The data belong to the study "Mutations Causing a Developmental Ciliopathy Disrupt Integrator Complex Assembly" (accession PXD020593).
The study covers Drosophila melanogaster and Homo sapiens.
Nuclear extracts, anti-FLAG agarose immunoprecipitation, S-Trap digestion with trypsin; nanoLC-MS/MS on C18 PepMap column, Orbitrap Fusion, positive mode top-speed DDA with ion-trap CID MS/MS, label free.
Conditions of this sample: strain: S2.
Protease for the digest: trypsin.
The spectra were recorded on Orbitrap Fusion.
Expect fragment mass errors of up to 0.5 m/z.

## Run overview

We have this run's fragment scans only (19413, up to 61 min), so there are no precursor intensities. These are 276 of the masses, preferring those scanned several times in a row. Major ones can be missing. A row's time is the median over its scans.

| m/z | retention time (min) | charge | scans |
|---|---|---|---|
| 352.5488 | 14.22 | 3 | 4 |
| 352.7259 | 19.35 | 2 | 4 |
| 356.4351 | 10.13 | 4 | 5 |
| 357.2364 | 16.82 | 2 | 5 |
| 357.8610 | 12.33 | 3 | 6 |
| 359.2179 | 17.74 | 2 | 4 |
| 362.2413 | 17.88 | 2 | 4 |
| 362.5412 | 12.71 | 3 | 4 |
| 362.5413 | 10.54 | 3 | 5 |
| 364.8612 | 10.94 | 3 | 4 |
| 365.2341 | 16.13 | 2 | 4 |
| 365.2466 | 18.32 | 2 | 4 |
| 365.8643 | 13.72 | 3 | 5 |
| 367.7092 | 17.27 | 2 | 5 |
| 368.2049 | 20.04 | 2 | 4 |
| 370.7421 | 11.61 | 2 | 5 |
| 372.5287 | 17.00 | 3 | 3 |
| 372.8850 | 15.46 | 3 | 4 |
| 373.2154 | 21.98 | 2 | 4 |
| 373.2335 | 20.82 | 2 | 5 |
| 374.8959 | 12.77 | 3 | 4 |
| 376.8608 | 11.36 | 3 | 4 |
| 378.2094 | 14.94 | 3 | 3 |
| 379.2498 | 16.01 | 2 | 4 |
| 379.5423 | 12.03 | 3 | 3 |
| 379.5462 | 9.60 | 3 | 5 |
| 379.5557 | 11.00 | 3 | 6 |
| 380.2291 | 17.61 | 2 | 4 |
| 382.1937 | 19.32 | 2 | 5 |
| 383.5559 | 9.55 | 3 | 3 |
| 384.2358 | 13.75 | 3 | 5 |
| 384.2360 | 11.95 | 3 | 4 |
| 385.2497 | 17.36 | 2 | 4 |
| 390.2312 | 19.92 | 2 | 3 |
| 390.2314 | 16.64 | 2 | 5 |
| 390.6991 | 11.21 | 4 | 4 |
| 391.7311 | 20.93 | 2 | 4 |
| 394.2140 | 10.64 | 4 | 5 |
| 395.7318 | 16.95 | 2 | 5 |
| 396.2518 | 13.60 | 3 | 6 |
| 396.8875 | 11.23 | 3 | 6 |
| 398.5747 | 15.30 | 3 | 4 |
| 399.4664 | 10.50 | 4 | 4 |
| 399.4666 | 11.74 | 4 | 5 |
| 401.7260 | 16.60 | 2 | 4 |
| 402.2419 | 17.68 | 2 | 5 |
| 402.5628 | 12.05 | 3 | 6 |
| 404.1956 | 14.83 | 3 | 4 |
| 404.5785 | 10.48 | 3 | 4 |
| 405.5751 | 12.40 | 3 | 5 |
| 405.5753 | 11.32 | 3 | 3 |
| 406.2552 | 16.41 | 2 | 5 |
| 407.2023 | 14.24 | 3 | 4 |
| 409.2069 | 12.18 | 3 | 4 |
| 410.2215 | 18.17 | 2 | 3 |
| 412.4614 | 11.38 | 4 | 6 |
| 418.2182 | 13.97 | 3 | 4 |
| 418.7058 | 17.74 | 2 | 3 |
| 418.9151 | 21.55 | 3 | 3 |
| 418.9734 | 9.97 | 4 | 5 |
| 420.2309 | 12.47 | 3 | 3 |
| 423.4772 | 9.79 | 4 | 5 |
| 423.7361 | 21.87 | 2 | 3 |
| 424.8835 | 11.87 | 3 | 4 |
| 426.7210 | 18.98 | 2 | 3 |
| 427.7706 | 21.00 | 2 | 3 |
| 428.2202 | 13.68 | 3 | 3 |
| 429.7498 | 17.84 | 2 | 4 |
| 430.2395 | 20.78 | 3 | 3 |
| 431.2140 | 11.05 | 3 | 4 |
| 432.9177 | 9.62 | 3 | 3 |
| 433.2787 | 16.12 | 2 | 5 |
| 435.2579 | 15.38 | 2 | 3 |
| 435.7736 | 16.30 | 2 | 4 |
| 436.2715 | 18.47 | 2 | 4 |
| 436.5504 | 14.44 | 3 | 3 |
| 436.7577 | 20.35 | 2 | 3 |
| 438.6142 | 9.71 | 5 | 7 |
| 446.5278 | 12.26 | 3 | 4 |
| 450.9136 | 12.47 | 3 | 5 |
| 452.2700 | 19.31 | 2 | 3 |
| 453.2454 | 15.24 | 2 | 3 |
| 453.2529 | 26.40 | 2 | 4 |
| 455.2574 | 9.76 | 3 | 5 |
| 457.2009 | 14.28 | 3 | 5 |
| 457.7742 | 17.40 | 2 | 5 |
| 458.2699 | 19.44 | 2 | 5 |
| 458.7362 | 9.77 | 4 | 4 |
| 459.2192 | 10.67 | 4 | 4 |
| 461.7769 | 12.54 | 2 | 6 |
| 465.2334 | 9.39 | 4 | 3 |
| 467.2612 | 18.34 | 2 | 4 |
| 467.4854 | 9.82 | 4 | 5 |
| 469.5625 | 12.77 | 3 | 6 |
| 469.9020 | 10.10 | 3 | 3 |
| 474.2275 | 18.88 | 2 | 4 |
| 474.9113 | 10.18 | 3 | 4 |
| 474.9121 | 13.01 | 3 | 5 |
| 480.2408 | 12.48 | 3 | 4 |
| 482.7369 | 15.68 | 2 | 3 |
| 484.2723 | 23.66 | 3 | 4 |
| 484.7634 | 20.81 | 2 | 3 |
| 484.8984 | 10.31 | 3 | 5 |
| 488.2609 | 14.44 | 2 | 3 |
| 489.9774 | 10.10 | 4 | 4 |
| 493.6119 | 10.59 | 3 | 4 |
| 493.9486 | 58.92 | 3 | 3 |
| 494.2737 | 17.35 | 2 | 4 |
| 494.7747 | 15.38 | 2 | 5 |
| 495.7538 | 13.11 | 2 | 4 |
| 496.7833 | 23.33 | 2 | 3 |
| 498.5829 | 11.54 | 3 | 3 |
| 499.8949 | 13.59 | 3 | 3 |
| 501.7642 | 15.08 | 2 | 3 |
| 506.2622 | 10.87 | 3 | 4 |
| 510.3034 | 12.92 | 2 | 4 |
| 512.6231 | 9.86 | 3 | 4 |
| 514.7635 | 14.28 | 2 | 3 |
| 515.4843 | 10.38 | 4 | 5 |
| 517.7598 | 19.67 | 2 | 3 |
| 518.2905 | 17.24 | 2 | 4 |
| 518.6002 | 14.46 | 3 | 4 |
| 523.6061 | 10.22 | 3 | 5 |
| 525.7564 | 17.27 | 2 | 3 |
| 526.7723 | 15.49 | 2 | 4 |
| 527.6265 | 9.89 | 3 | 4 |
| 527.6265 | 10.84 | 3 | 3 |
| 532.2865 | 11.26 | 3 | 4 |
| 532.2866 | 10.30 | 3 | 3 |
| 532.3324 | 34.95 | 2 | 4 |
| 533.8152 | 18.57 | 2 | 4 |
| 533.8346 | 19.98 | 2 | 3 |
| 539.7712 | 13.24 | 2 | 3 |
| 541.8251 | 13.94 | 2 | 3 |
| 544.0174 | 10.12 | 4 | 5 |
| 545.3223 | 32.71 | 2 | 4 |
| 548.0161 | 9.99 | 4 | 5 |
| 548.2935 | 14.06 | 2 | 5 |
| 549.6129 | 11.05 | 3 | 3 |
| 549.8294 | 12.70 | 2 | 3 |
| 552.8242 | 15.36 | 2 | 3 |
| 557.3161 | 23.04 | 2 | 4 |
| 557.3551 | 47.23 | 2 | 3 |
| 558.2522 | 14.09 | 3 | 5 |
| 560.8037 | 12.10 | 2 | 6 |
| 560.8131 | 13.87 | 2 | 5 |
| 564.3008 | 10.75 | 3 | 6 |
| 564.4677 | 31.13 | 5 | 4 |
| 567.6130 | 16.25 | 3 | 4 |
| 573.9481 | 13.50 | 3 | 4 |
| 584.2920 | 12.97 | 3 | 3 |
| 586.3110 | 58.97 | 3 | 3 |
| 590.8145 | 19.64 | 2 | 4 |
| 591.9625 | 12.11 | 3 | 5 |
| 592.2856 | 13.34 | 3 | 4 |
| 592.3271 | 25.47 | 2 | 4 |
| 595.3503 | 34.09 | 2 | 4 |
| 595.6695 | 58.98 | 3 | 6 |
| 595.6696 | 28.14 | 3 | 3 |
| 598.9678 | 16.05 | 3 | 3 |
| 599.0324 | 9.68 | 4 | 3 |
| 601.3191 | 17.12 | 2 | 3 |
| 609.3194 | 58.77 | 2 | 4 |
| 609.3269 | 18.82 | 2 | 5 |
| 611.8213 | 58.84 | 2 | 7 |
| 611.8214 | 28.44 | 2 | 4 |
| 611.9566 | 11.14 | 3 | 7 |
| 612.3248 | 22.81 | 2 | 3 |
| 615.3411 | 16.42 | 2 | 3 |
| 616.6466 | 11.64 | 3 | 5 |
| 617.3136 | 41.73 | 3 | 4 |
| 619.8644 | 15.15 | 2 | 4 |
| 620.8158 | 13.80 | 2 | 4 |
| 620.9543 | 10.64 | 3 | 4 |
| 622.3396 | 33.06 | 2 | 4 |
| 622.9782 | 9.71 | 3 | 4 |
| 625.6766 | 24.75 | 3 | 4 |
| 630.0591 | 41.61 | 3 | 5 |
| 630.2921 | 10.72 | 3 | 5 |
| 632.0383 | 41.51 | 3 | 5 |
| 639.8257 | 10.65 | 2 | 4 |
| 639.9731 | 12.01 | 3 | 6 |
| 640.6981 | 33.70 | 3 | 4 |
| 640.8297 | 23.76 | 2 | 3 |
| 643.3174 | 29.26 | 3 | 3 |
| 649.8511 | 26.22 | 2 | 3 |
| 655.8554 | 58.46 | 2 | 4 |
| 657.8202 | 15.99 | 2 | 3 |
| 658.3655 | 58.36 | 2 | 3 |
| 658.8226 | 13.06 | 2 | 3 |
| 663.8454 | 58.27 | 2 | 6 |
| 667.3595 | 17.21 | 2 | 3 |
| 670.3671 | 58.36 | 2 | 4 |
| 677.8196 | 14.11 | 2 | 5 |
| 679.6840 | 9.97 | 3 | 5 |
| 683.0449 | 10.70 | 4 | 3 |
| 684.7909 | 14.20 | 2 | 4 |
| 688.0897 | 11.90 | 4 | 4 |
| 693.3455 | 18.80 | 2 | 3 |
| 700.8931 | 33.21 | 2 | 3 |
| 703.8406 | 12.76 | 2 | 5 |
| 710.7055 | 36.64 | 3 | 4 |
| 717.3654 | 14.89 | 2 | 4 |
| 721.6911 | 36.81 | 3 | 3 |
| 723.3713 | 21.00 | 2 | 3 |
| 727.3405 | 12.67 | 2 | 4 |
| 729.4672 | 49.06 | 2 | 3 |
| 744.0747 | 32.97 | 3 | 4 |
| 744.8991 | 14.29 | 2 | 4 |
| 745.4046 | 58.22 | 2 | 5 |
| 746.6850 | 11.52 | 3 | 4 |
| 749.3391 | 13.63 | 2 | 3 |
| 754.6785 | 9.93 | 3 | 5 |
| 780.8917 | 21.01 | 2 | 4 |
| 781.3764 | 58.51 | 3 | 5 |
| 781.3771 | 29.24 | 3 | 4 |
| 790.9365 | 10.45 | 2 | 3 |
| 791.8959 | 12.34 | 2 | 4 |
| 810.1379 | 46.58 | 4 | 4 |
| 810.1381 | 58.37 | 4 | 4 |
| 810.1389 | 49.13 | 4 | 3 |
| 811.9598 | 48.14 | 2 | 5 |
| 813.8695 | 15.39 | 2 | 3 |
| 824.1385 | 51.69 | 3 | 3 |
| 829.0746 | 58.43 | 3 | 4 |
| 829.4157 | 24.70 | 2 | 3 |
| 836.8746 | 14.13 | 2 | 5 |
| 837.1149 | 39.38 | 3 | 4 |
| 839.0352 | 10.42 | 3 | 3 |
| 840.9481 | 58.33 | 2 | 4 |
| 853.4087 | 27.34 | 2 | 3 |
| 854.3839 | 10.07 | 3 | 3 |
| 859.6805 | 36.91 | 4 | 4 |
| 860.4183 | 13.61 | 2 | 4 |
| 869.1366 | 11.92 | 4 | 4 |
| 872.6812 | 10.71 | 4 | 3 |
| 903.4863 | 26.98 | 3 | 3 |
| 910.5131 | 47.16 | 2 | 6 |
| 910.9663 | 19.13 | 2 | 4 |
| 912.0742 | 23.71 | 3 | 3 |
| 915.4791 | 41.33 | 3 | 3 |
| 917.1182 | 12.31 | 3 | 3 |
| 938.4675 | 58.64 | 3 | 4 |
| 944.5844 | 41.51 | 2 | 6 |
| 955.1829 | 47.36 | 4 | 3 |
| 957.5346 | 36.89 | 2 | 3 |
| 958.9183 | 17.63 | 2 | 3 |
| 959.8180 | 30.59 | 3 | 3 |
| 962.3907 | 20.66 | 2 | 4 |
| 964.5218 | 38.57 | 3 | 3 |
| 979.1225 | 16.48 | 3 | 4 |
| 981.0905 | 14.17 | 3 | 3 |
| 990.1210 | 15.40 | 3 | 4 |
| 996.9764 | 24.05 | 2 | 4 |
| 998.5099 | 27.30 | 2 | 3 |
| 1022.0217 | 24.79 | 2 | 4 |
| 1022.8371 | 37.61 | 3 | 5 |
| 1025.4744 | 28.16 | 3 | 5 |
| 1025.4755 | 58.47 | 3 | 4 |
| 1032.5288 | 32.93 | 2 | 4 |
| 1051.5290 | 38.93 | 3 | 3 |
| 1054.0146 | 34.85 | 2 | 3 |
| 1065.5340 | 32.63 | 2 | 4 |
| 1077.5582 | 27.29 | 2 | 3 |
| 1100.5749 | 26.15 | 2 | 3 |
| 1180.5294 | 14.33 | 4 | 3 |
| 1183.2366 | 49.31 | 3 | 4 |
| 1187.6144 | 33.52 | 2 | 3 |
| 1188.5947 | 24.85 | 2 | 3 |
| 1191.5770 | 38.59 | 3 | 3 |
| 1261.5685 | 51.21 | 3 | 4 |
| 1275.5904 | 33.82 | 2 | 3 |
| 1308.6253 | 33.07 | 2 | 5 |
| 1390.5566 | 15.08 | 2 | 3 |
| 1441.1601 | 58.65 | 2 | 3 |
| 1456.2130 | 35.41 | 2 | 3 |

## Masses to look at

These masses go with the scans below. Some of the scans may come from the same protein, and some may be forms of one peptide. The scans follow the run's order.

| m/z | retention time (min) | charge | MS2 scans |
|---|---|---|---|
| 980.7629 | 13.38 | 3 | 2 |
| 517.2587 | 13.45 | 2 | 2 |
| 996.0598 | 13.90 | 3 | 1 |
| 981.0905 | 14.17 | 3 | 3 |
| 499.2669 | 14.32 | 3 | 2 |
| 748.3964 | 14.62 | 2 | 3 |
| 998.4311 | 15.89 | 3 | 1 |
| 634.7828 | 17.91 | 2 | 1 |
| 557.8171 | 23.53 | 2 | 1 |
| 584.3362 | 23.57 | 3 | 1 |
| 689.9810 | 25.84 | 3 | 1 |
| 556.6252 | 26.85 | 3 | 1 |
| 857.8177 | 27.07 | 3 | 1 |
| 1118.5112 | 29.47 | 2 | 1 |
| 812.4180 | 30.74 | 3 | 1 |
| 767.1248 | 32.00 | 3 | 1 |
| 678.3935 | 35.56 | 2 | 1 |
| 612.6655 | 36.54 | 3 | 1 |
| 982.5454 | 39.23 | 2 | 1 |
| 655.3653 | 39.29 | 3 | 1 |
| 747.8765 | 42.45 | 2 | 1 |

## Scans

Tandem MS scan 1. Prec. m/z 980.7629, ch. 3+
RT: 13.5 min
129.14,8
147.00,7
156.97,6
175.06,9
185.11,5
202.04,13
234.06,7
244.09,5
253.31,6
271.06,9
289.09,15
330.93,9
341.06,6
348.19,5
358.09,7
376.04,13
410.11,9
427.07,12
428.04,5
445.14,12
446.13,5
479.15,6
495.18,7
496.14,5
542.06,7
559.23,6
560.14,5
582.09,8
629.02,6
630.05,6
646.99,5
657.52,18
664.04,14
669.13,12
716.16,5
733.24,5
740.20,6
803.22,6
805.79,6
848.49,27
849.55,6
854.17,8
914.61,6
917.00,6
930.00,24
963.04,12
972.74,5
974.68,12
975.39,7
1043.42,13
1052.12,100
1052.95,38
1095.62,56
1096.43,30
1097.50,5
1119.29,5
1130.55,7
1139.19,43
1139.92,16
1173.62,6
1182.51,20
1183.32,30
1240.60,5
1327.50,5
Fragment ions: b2-H2O 156.97; b2 175.06; y2 234.06; b3-H2O 271.06; b3 289.09; b4-H2O 358.09; b4 376.04; b5-H2O 445.14; y5 495.18; b6-H2O 559.23; y6 582.09; y14++ 657.52; b7 664.04; y7 669.13; b8-H2O 733.24; y8 740.20; y17++ 848.49; y9 854.17; y18++ 930.00; prec-H2O+++ 974.68; y20++ 1052.12; y21++ 1095.62; y22++ 1139.19; y23-H2O++ 1173.62; y23++ 1182.51
Best hit: SSNSSNSSSPFYRPEPSSSTNASSSSSSK (99%)
Source protein: Integrator complex subunit 12 (IntS12, Q9VBB3)

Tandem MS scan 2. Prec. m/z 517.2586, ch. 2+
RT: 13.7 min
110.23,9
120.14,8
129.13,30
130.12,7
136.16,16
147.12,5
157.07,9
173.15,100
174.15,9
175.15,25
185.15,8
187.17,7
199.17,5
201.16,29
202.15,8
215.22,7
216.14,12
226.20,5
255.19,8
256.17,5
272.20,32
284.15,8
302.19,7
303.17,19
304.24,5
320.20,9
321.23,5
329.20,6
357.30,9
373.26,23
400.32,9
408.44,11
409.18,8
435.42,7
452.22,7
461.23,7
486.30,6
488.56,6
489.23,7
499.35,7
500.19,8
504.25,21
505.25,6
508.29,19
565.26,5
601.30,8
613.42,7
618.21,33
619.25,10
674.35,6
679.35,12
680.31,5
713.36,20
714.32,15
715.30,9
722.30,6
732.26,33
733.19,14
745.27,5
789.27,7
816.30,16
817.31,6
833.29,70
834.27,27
Fragment ions: y1-H2O 157.07; a2 173.15; y1 175.15; b2 201.16; y2-NH3 255.19; y2 272.20; b3-H2O 284.15; b3 302.19; y3 373.26; y4-H2O 486.30; y4 504.25; y4 13C 505.25; prec-H2O++ 508.29; y5-NH3 601.30; y5 618.21; y5 13C 619.25; y6 732.26; y6 13C 733.19; b7-NH3 745.27; y7 833.29; y7 13C 834.27
Best hit: SLTNNMTPR (99%)
Source protein: Integrator complex subunit 12 (IntS12, Q9VBB3)

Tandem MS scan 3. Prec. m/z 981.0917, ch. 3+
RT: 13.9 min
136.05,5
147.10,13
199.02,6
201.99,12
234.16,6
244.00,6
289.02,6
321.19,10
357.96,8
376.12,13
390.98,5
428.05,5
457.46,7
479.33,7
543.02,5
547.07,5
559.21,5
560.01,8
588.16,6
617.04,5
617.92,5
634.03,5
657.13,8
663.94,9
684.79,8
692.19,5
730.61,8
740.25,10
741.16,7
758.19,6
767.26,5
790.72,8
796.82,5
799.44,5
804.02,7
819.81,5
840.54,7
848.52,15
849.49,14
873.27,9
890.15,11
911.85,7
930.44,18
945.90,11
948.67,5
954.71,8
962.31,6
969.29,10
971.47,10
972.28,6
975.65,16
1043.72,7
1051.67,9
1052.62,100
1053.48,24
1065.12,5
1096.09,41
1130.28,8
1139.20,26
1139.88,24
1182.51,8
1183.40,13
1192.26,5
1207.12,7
Against scan 1, this peptide measures about 0.99 Da heavier. Recurring here: that scan's b3, b4, y2, y8, y18++ and y21++.
Fragment ions: immonium Y 136.05; y1 147.10; y2 234.16; b3 289.02; y3 321.19; b4-H2O 357.96; b4 376.12; b6-H2O 559.21; y8 740.25; y18++ 930.44; y20++ 1052.62; y21++ 1096.09; y12 1130.28; y22++ 1139.88; y23++ 1183.40
Best hit: SSNSSNSSSPFYRPEPSSSTN[Deamidated]ASSSSSSK (85%)
Source protein: Integrator complex subunit 12 (IntS12, Q9VBB3)

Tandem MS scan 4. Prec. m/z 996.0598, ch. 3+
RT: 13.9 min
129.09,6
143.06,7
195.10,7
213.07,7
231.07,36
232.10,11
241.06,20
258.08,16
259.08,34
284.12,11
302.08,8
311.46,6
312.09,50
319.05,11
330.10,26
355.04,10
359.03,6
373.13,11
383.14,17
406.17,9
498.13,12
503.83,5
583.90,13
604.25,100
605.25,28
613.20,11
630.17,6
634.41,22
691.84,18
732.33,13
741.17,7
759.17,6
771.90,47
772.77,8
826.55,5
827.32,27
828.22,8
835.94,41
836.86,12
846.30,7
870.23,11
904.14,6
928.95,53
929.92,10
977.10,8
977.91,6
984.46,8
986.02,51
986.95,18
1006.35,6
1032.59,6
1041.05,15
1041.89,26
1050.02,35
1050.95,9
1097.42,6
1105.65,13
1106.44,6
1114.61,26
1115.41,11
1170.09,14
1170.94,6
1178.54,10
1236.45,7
Fragment ions: a2 231.07; b2-H2O 241.06; b2 259.08; a3 or y3-NH3 302.08; b3-H2O 312.09; y3 319.05; b3 330.10; a4 373.13; b4-H2O 383.14; y4 406.17; b5-H2O 498.13; y9++ 503.83; y10++ 583.90; y6 604.25; y6 13C 605.25; b6-H2O 613.20; y11++ 634.41; y12++ 691.84; y7 732.33; b7-H2O 741.17; b7 759.17; y13++ 771.90; y14++ 835.94; y8 846.30; b8-H2O 870.23; y15++ 928.95; y16-H2O++ 977.10; y16++ 986.02; y9 1006.35; y17-H2O++ 1041.05; y17++ 1050.02; y18-H2O++ 1105.65; y18++ 1114.61; y19++ 1178.54; y20++ 1236.45
Best hit: EEAADDQEQNWQC[Carbamidomethyl]DTC[Carbamidomethyl]C[Carbamidomethyl]NKPTSSGR (99%)
Source protein: Integrator complex subunit 12 (IntS12, Q9VBB3)

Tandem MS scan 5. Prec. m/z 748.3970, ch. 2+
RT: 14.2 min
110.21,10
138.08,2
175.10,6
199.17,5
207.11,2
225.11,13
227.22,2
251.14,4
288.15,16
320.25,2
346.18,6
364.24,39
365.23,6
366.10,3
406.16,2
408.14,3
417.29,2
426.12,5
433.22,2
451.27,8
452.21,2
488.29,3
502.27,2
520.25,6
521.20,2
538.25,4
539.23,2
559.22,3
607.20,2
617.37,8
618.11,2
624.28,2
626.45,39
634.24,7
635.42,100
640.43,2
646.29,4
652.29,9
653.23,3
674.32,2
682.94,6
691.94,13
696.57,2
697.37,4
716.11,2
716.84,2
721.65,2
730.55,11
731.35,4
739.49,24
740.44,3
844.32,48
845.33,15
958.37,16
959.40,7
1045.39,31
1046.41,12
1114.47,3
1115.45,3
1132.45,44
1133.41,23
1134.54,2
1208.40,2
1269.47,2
Fragment ions: immonium H 110.21; y1 175.10; a2 199.17; b2 227.22; y2 288.15; b3-H2O 346.18; b3 364.24; b3 13C 365.23; y3 417.29; b4-H2O 433.22; b4 451.27; b4 13C 452.21; y4 488.29; b5-H2O 520.25; b5-H2O 13C 521.20; b5 538.25; y5 559.22; a6 624.28; y12-H2O++ 626.45; b6-H2O 634.24; y12++ 635.42; y6 646.29; b6 652.29; b6 13C 653.23; y13++ 691.94; prec-H2O++ 739.49; y8 844.32; y8 13C 845.33; y9 958.37; y9 13C 959.40; y10 1045.39; y10 13C 1046.41; y11-H2O 1114.47; y11 1132.45; y11 13C 1133.41; b12 1208.40; y12 1269.47
Best hit: LLHSSNPTSAAELR (99%)
Source protein: Integrator complex subunit 12 (IntS12, Q9VBB3)

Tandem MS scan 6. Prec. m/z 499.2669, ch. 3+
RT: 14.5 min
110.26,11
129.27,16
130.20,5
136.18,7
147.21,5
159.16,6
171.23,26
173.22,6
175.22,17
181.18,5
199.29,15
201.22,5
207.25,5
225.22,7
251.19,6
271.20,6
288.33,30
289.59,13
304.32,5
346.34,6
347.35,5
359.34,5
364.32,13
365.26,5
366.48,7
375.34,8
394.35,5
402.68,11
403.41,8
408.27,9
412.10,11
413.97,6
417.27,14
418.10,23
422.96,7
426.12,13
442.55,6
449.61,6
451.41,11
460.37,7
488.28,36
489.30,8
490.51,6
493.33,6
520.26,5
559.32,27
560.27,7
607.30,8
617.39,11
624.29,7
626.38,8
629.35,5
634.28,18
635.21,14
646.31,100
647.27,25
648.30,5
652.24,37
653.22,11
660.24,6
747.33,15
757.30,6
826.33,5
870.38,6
Same neutral mass as scan 5, at another charge and at about the same time. Shared peaks include that scan's b4, b6, y1, y2, y3, y4, y5 and y6.
Fragment ions: immonium H 110.26; y1 175.22; a2 199.29; y2 288.33; b3 364.32; b7++ 375.34; y3 417.27; y8++ 422.96; b8++ 426.12; b4 451.41; y4 488.28; y4 13C 489.30; b5-H2O 520.26; y5 559.32; y5 13C 560.27; y6-NH3 629.35; b6-H2O 634.28; y6 646.31; y6 13C 647.27; b6 652.24; b6 13C 653.22; y7 747.33
Best hit: LLHSSNPTSAAELR (99%)
Source protein: Integrator complex subunit 12 (IntS12, Q9VBB3)

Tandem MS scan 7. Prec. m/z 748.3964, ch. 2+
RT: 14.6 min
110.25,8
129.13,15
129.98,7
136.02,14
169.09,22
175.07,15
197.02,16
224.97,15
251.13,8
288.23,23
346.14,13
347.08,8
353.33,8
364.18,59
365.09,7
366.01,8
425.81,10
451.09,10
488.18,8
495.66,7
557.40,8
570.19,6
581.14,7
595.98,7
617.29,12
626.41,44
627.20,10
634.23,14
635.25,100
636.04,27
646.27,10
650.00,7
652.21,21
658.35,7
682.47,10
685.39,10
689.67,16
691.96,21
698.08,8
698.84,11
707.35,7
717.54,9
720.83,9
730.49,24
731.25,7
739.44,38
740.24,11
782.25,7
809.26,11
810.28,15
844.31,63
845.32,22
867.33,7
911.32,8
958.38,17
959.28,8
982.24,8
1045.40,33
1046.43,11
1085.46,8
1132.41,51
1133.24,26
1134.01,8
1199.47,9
Same neutral mass as scan 6, in a different charge state and at about the same time. Shared peaks include that scan's b3, b4, b6, b8++, y1, y2, y4 and y6.
Fragment ions: y1 175.07; y2 288.23; b3-H2O 346.14; b3 364.18; b3 13C 365.09; b8++ 425.81; b4 451.09; y4 488.18; y12-H2O++ 626.41; b6-H2O 634.23; b6-NH3 or y12++ 635.25; y6 646.27; b6 652.21; y13++ 691.96; prec-H2O++ 739.44; y8 844.31; y8 13C 845.32; y9 958.38; y9 13C 959.28; y10 1045.40; y10 13C 1046.43; y11 1132.41; y11 13C 1133.24
Best hit: LLHSSNPTSAAELR (99%)
Source protein: Integrator complex subunit 12 (IntS12, Q9VBB3)

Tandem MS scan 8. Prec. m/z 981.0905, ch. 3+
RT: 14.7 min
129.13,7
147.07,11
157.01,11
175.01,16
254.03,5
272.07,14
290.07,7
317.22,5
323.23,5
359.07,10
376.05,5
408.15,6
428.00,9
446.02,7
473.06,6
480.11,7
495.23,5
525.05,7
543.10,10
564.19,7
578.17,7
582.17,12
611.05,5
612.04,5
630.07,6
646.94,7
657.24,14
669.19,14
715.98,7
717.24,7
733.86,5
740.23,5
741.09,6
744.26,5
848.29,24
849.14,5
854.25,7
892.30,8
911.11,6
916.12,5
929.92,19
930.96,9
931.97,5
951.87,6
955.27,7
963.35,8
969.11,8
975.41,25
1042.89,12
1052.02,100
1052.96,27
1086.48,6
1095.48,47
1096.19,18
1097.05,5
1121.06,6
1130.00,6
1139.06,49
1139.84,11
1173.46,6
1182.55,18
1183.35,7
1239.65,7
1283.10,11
Compared with scan 1, this peptide measures about 0.98 Da heavier. The peaks in common include that scan's y8, y14++, y17++, y18++, y20++, y21++, y22++ and y23++.
Fragment ions: y1-H2O 129.13; y1 147.07; b2-H2O 157.01; b2 175.01; b3-H2O 272.07; b3 290.07; b4-H2O 359.07; y4 408.15; b5-H2O 446.02; y5 495.23; y6-H2O 564.19; b6 578.17; y6 582.17; y14++ 657.24; y7 669.19; y8 740.23; y17++ 848.29; y18++ 929.92; y10 955.27; prec-H2O+++ 975.41; y20-H2O++ 1042.89; y20++ 1052.02; y21-H2O++ 1086.48; y21++ 1095.48; y22-H2O++ 1130.00; y22++ 1139.06; y23-H2O++ 1173.46; y23++ 1182.55; y24++ 1239.65; y25++ 1283.10
Best hit: SSN[Deamidated]SSNSSSPFYRPEPSSSTNASSSSSSK (98%)
Source protein: Integrator complex subunit 12 (IntS12, Q9VBB3)

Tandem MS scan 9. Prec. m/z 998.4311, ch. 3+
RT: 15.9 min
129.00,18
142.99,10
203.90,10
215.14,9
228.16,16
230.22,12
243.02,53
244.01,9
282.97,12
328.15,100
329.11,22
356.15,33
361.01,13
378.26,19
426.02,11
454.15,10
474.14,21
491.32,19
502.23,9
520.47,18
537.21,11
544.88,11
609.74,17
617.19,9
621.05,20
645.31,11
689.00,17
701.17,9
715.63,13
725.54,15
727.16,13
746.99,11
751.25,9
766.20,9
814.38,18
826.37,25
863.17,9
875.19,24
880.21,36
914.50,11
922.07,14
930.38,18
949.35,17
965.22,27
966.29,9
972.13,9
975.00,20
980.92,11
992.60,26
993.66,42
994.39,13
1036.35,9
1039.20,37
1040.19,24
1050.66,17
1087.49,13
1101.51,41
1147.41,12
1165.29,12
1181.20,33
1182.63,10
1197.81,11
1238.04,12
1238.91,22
Fragment ions: b2 129.00; b4 243.02; a5 328.15; b5 356.15; y20+++ 701.17; y17++ 922.07; y18++ 965.22; y19++ 993.66; y9 1039.20; y9 13C 1040.19; y21++ 1101.51
Best hit: AGGGIYNGTTNGSTDLSSN[Deamidated]GKPC[Carbamidomethyl]ESC[Carbamidomethyl]GTTK as its M+1 isotope (40%) / AGGGIYNGTTN[Deamidated]GSTDLSSNGKPC[Carbamidomethyl]ESC[Carbamidomethyl]GTTK as its M+1 isotope (25%)
Source protein: Metastasis-associated protein MTA3 (MTA1-like, A0A0B4KG70), if the peptide is right

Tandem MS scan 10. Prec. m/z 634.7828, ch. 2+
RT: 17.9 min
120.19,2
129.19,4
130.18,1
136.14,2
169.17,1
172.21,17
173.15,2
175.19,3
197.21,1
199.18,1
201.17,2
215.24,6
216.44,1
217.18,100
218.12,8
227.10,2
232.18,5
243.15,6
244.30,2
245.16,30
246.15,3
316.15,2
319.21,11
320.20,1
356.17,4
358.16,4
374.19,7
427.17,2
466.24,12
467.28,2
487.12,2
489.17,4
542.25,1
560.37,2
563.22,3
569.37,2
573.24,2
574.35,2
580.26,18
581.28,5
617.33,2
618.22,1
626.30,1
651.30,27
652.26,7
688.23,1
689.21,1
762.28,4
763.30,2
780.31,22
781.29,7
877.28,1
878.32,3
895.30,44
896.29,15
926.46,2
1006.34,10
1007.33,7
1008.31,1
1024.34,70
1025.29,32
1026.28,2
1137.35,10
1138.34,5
Fragment ions: y1 175.19; y2-NH3 215.24; a2 217.18; b2-H2O 227.10; y2 232.18; b2 245.16; y3 319.21; b3-H2O 356.17; b3 374.19; y4 466.24; y4 13C 467.28; b4 489.17; y5-NH3 563.22; y5 580.26; y5 13C 581.28; y6 651.30; y6 13C 652.26; y7-H2O 762.28; y7 780.31; y7 13C 781.29; y8-NH3 878.32; y8 895.30; y8 13C 896.29; y9-H2O 1006.34; y9 1024.34; y9 13C 1025.29; y10 1137.35; y10 13C 1138.34
Best hit: MLEDEANFSGR (99%)
Source protein: Integrator complex subunit 12 (IntS12, Q9VBB3)

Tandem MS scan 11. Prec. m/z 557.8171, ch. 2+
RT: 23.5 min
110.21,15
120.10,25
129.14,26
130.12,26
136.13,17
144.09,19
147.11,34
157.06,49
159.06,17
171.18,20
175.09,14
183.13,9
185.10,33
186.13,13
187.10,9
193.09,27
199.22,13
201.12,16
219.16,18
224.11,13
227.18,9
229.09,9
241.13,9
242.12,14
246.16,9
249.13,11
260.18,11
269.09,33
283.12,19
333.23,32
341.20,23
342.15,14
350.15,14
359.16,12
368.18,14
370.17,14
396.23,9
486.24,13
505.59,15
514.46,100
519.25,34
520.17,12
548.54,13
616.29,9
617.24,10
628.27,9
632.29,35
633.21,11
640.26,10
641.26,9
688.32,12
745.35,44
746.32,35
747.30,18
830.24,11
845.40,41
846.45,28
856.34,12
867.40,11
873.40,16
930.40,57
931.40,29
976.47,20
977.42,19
Fragment ions: y1-H2O 129.14; y1 147.11; a2 157.06; immonium W 159.06; b2 185.10; b3-H2O 224.11; y2-NH3 229.09; b3 242.12; y2 246.16; y3 333.23; b4 370.17; y9++ 514.46; y4 519.25; y4 13C 520.17; y5 632.29; y5 13C 633.21; y6 745.35; y7 873.40; y8 930.40; y8 13C 931.40
Best hit: SPGQLLWSVK (99%)
Source protein: Periodic tryptophan protein 1 homolog (nclb, A1Z8D0)

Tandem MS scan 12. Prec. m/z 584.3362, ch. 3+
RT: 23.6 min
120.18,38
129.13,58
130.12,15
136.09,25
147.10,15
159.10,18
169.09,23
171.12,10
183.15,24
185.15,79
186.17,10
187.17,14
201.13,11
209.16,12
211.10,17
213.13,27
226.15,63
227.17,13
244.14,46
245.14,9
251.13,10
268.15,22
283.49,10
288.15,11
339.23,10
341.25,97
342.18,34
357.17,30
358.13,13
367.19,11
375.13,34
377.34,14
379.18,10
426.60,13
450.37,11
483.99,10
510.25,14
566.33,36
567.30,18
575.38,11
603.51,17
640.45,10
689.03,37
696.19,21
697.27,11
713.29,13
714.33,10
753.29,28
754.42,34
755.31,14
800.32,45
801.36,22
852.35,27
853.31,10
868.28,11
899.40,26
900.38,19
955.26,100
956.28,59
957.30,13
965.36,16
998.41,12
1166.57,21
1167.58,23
Fragment ions: immonium F 120.18; y1-H2O 129.13; y1 147.10; y3++ 171.12; y2-H2O or b2-H2O 226.15; y2 or b2 244.14; y3 341.25; b3 375.13; b7++ 377.34; b8++ 426.60; y8++ 450.37; y5 566.33; y12++ 640.45; y13++ 689.03; y6 713.29; b7 753.29; y14++ or b14++ 754.42; y7 800.32; y7 13C 801.36; b8 852.35; b8 13C 853.31; y8 899.40; y8 13C 900.38; y9 998.41; y11 1166.57; b11-H2O 1167.58
Best hit: DKMPLPAVVSFPKPPK (99%)
Source protein: Metastasis-associated protein MTA3 (MTA1-like, A0A0B4KG70)

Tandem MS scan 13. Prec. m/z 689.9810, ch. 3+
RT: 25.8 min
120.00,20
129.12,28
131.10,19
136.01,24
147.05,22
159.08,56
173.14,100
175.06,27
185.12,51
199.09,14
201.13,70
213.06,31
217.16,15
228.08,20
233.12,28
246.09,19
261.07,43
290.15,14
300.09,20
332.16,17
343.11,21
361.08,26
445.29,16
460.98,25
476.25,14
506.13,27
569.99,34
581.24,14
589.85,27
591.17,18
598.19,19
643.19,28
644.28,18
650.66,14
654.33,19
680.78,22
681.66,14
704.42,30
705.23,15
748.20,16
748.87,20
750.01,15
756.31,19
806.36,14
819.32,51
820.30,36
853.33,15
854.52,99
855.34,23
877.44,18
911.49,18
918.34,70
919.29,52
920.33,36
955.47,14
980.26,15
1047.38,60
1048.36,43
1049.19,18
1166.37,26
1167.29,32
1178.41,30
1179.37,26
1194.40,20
Fragment ions: immonium F 120.00; a2 131.10; immonium Y 136.01; b2 159.08; y1 175.06; b3-H2O 228.08; b3 246.09; y2 290.15; b4-H2O 343.11; b4 361.08; y4 506.13; y14+++ 569.99; y9++ 598.19; y5 643.19; y10++ 654.33; b13-H2O++ 704.42; y12++ 748.20; y6 756.31; y13++ 806.36; y14++ 854.52; y16++ 955.47; y8 1047.38; y8 13C 1048.36; y9 1194.40
Best hit: TGSDPDSTLFQYLHSEDR (99%)
Source protein: LD08056p (sip2, Q7KTL5)

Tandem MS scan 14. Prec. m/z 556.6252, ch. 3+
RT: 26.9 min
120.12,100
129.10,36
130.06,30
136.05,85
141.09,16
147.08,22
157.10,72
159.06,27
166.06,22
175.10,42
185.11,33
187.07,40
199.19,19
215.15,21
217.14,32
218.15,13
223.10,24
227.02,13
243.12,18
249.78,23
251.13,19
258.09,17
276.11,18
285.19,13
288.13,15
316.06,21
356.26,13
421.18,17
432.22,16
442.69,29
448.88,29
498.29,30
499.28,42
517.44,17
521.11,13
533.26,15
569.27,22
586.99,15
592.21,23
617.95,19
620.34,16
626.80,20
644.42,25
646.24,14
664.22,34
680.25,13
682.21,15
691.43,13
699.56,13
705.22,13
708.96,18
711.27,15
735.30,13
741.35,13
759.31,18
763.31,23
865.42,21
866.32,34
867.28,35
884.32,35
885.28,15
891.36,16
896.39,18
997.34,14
Fragment ions: y1-H2O 157.10; a2 159.06; y1 175.10; b2 187.07; y5++ 285.19; y2 or a3 288.13; b3 316.06; y4 432.22; y8++ 442.69; y9++ 499.28; y5 569.27; y11++ 620.34; y13++ 741.35; y8 884.32; y8 13C 885.28; y9 997.34
Best hit: GEELELLSDLHGSLR (99%)
Source protein: LD08056p (sip2, Q7KTL5)

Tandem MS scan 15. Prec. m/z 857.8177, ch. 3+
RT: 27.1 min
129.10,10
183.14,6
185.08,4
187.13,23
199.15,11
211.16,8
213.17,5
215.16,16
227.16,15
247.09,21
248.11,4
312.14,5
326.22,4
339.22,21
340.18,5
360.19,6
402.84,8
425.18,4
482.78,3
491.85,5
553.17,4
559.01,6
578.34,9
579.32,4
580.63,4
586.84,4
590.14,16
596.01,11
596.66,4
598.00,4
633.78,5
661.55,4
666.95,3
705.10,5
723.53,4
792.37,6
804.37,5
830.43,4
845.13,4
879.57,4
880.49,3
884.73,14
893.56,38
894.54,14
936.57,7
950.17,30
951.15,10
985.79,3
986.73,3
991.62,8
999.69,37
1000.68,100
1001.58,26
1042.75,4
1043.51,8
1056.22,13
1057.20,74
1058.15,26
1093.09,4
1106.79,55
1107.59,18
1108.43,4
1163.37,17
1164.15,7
Fragment ions: a2 187.13; b2 215.16; y2 247.09; b3 312.14; y3 360.19; b4 425.18; b17+++ 596.01; b14++ 723.53; b8 792.37; b18++ 936.57; b19++ 1000.68; b20++ 1057.20; b21++ 1106.79; b22++ 1163.37
Best hit: TLPIKPAAPEPSSRPIESQIVILD (99%)
Source protein: Metastasis-associated protein MTA3 (MTA1-like, A0A0B4KG70)

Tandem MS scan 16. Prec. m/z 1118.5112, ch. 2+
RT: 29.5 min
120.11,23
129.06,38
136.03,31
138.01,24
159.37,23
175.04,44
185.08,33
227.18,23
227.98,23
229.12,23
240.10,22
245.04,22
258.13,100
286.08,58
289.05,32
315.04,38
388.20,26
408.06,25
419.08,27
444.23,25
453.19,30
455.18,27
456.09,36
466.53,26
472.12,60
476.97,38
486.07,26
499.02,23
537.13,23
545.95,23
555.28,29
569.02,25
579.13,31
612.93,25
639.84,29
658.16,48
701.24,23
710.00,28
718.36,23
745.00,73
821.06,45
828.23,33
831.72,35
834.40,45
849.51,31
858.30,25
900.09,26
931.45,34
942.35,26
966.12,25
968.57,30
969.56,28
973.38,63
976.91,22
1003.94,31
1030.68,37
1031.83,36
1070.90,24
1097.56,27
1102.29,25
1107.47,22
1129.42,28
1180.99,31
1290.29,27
Fragment ions: immonium F 120.11; y1 175.04; a2 258.13; b2 286.08; y2 289.05; y3 388.20; a4 444.23; b4 472.12; y6 658.16; a6 701.24; b7 or y8 858.30; y9 973.38
Best hit: WVADQEEEFEDSLGNVVNR (99%)
Source protein: Splicing factor 3A subunit 3 (noi, O46106)

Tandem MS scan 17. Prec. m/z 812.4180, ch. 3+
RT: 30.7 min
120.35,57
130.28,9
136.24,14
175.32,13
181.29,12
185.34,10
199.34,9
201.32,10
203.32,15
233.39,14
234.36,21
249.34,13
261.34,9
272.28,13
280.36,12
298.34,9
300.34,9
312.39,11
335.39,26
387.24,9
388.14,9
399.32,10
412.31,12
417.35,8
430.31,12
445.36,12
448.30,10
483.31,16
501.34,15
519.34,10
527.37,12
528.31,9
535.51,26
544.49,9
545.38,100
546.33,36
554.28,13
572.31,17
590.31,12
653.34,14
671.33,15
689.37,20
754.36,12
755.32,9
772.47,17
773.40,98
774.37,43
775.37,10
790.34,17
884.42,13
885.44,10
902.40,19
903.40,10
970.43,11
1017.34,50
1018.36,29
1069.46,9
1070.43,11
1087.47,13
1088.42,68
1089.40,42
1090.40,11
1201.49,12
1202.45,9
Fragment ions: immonium F 120.35; y3 335.39; y4-H2O or b5-H2O 430.31; y4 or b5 448.30; b6 519.34; y5-H2O 527.37; b12-H2O++ 535.51; b12++ 544.49; y5 545.38; y5 13C 546.33; b7-H2O 572.31; b7 590.31; b8-H2O 671.33; b8 689.37; b9-H2O 772.47; y7 773.40; y7 13C 774.37; b9 790.34; y8-H2O 884.42; y8-H2O 13C 885.44; y8 902.40; y8 13C 903.40; b11-H2O 970.43; y9 1017.34; y9 13C 1018.36; y10-H2O 1070.43; b12 1087.47; y10 1088.42; y10 13C 1089.40; y11 1201.49; y11 13C 1202.45
Best hit: TTSSAAAVTPTVFIADEPMPLTSK (99%)
Source protein: Integrator complex subunit 12 (IntS12, Q9VBB3)

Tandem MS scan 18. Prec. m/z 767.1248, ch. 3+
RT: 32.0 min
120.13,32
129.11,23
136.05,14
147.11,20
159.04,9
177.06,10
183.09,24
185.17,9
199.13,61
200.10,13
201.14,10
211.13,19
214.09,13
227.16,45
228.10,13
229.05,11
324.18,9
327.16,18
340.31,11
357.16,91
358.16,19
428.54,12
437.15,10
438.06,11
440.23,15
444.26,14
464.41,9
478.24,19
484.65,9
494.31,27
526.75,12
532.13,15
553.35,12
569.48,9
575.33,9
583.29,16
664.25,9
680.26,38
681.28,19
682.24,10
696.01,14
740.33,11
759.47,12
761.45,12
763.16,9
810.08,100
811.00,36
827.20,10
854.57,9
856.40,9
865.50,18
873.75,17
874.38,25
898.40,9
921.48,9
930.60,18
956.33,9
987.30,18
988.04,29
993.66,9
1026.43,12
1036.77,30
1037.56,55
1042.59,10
Fragment ions: y1-H2O 129.11; y1 147.11; a2 199.13; b2 227.16; y3 357.16; y3 13C 358.16; b4 440.23; y9++ or y13+++ 464.41; b5 553.35; y5 583.29; b6-NH3 664.25; y13++ 696.01; y15++ 810.08; y8 856.40; y16++ 874.38; y17++ 930.60; y19++ 1037.56
Best hit: LIVNLQPMPLRPAASDLIPIK (99%)
Source protein: DNA repair protein complementing XP-C cells homolog (Xpc, Q24595)

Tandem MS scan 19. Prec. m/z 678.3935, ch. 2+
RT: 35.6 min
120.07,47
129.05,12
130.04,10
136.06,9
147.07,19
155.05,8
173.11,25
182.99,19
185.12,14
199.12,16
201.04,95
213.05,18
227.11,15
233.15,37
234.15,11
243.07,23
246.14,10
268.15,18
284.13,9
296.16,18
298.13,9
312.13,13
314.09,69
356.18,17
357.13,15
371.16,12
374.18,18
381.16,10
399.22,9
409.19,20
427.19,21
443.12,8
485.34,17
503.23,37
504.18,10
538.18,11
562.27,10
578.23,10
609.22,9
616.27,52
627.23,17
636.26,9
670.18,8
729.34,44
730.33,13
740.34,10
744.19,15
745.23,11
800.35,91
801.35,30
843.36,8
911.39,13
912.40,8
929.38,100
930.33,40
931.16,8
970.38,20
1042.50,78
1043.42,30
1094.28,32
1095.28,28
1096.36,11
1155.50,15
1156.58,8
Fragment ions: y1-H2O 129.05; y1 147.07; a2 173.11; b2-H2O 182.99; b2 201.04; y2 246.14; b3-H2O 296.16; b3 314.09; y3-H2O 356.18; y3 374.18; a4 399.22; b4-H2O 409.19; b4 427.19; y4 503.23; y4 13C 504.18; b5-H2O 538.18; y10++ 578.23; b6-H2O 609.22; y5 616.27; b6 627.23; y6 729.34; y6 13C 730.33; b7 740.34; y7 800.35; y7 13C 801.35; y8 929.38; y8 13C 930.33; y9 1042.50; y9 13C 1043.42; y10 1155.50; y10 13C 1156.58
Best hit: EAILEALLEQVK (99%)
Source protein: DNA repair protein complementing XP-C cells homolog (Xpc, Q24595)

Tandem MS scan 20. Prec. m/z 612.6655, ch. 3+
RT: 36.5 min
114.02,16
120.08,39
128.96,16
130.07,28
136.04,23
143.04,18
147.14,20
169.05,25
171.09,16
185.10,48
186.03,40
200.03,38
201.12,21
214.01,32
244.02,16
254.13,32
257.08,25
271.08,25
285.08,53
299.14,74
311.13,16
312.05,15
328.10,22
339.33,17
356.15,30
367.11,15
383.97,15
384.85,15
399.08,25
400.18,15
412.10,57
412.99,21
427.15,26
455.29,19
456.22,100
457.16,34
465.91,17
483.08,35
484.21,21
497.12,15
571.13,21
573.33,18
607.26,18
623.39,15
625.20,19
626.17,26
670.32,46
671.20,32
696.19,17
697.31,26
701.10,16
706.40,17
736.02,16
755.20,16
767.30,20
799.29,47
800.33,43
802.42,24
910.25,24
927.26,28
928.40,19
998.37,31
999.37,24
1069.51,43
Fragment ions: b1 114.02; y1-H2O 128.96; y1 147.14; b2 185.10; a3 271.08; b3 299.14; b4 412.10; b4 13C 412.99; y4 456.22; y4 13C 457.16; b5 483.08; y5 or y11++ 571.13; b7 625.20; y6 670.32; b8 696.19; b9 767.30; y7 799.29; y8 927.26; y8 13C 928.40; y9 998.37; y9 13C 999.37; y10 1069.51
Best hit: [Acetyl]-AANIAAAAAAAQEVDPVLK (99%)
Source protein: Integrator complex subunit 12 (IntS12, Q9VBB3)

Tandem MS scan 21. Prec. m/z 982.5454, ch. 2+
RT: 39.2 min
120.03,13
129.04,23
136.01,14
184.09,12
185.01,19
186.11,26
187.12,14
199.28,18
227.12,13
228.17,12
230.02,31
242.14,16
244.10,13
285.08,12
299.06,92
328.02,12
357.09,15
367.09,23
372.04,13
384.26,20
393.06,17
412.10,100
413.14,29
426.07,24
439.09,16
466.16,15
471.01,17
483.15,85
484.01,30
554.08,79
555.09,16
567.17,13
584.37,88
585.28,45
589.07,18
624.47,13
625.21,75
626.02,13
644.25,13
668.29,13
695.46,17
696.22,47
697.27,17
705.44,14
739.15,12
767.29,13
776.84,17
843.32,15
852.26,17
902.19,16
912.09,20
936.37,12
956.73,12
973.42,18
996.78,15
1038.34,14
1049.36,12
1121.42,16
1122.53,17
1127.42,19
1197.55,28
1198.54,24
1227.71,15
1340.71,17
Relative to scan 20, this peptide measures about 128.10 Da heavier. Shared peaks include scan 20's b2, b3, b4, b5, b7, b8 and b9. Shifted by that mass: scan 20's y4 to 584.37 (y5 here), y10 to 1197.55 (y11 here).
Fragment ions: y1-H2O 129.04; b2 185.01; b3 299.06; b4 412.10; b4 13C 413.14; b5-NH3 466.16; b5 483.15; b5 13C 484.01; b6 554.08; b6 13C 555.09; y5 584.37; y5 13C 585.28; b7 625.21; b7 13C 626.02; a8 668.29; b8 696.22; b8 13C 697.27; b9 767.29; y16++ 776.84; prec-H2O++ 973.42; y11 1197.55; y11 13C 1198.54
Best hit: [Acetyl]-AANIAAAAAAAQEVDPVLKK (90%)
Source protein: Integrator complex subunit 12 (IntS12, Q9VBB3)

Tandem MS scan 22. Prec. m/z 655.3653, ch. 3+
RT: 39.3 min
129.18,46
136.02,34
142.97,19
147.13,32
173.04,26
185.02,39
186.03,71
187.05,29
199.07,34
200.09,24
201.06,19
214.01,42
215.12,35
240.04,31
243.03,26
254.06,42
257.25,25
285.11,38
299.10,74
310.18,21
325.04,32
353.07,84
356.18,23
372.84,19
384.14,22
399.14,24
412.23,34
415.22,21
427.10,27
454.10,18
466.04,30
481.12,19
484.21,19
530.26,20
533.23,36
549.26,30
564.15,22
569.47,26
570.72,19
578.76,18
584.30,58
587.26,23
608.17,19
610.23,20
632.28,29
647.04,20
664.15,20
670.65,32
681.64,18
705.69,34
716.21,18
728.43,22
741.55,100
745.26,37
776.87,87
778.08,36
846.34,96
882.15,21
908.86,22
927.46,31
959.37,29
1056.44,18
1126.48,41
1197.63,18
The same neutral mass as scan 21, in a different charge state and at about the same time. Recurring here: that scan's b2, b3, b4, y5, y11 and y16++.
Fragment ions: y1 147.13; b2 185.02; b3 299.10; a4 or b9++ 384.14; b4 412.23; y10++ 564.15; y5 584.30; b7-NH3 608.17; y13++ 670.65; y14++ 705.69; y15++ 741.55; y16++ 776.87; y8 927.46; y10 1126.48; y11 1197.63
Best hit: [Acetyl]-AANIAAAAAAAQEVDPVLKK (99%)
Source protein: Integrator complex subunit 12 (IntS12, Q9VBB3)

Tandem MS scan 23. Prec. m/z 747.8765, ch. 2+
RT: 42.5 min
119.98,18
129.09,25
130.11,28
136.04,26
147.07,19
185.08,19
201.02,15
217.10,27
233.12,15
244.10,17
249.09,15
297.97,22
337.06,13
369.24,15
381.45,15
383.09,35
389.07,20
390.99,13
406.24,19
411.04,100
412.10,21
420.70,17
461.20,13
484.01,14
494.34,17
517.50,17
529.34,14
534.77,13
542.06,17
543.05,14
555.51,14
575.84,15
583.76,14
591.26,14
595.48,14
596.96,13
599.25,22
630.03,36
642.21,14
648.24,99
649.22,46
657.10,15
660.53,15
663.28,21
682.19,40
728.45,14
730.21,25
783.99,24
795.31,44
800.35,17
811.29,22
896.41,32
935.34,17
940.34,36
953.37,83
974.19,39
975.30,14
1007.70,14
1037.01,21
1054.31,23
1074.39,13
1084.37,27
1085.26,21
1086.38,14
Fragment ions: immonium F 119.98; y1 147.07; b2 297.97; a3 383.09; b3 411.04; b3 13C 412.10; b4 542.06; b5 or y11++ 599.25; y6 648.24; y6 13C 649.22; b6-H2O 682.19; y7 795.31; y8 896.41; y9-H2O 935.34; y9 953.37; y10 1084.37; y10 13C 1085.26
Best hit: [Gln->pyro-Glu]-QWLMGTFPGFSIK (99%)
Source protein: Splicing factor 3A subunit 3 (noi, O46106)

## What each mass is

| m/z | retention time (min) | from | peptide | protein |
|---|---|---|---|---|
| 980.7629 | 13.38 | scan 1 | SSNSSNSSSPFYRPEPSSSTNASSSSSSK | IntS12 |
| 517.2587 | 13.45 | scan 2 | SLTNNMTPR | IntS12 |
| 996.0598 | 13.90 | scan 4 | EEAADDQEQNWQC[Carbamidomethyl]DTC[Carbamidomethyl]C[Carbamidomethyl]NKPTSSGR | IntS12 |
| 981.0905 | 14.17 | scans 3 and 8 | SSN[Deamidated]SSNSSSPFYRPEPSSSTNASSSSSSK | IntS12 |
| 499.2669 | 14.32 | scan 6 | LLHSSNPTSAAELR | IntS12 |
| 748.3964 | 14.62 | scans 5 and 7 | LLHSSNPTSAAELR | IntS12 |
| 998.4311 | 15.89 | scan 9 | AGGGIYNGTTNGSTDLSSN[Deamidated]GKPC[Carbamidomethyl]ESC[Carbamidomethyl]GTTK as its M+1 isotope (only a guess) | MTA1-like, if the peptide is right |
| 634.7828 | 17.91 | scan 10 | MLEDEANFSGR | IntS12 |
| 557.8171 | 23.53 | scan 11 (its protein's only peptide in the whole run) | SPGQLLWSVK | nclb (rests on one peptide) |
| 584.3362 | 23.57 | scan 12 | DKMPLPAVVSFPKPPK | MTA1-like |
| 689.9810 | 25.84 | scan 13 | TGSDPDSTLFQYLHSEDR | sip2 |
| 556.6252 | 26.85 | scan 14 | GEELELLSDLHGSLR | sip2 |
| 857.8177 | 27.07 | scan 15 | TLPIKPAAPEPSSRPIESQIVILD | MTA1-like |
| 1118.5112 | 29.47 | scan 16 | WVADQEEEFEDSLGNVVNR | noi |
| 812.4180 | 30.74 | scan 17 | TTSSAAAVTPTVFIADEPMPLTSK | IntS12 |
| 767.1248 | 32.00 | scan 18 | LIVNLQPMPLRPAASDLIPIK | Xpc |
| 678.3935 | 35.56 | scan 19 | EAILEALLEQVK | Xpc |
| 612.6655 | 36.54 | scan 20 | [Acetyl]-AANIAAAAAAAQEVDPVLK | IntS12 |
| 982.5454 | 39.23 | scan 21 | [Acetyl]-AANIAAAAAAAQEVDPVLKK | IntS12 |
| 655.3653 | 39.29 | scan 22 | [Acetyl]-AANIAAAAAAAQEVDPVLKK | IntS12 |
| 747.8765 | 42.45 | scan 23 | [Gln->pyro-Glu]-QWLMGTFPGFSIK | noi |

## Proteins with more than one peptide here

- Scans 1, 2, 3, 4, 5, 6, 7, 8, 10, 17, 20, 21 and 22: 8 peptides of Integrator complex subunit 12 (IntS12, Q9VBB3). These scans cover residues 2-21, 25-38, 54-73, 167-215 and 225-253 of its 328 residues.
- Scans 12 and 15: 2 peptides of Metastasis-associated protein MTA3 (MTA1-like, A0A0B4KG70). These scans cover residues 687-702 and 857-880 of its 922 residues. Scan 9 may belong here too.
- Scans 13 and 14: 2 peptides of LD08056p (sip2, Q7KTL5). These scans cover residues 104-121 and 283-297 of its 657 residues.
- Scans 16 and 23: 2 peptides of Splicing factor 3A subunit 3 (noi, O46106). These scans cover residues 219-231 and 473-491 of its 503 residues.
- Scans 18 and 19: 2 peptides of DNA repair protein complementing XP-C cells homolog (Xpc, Q24595). These scans cover residues 461-472 and 499-519 of its 1293 residues.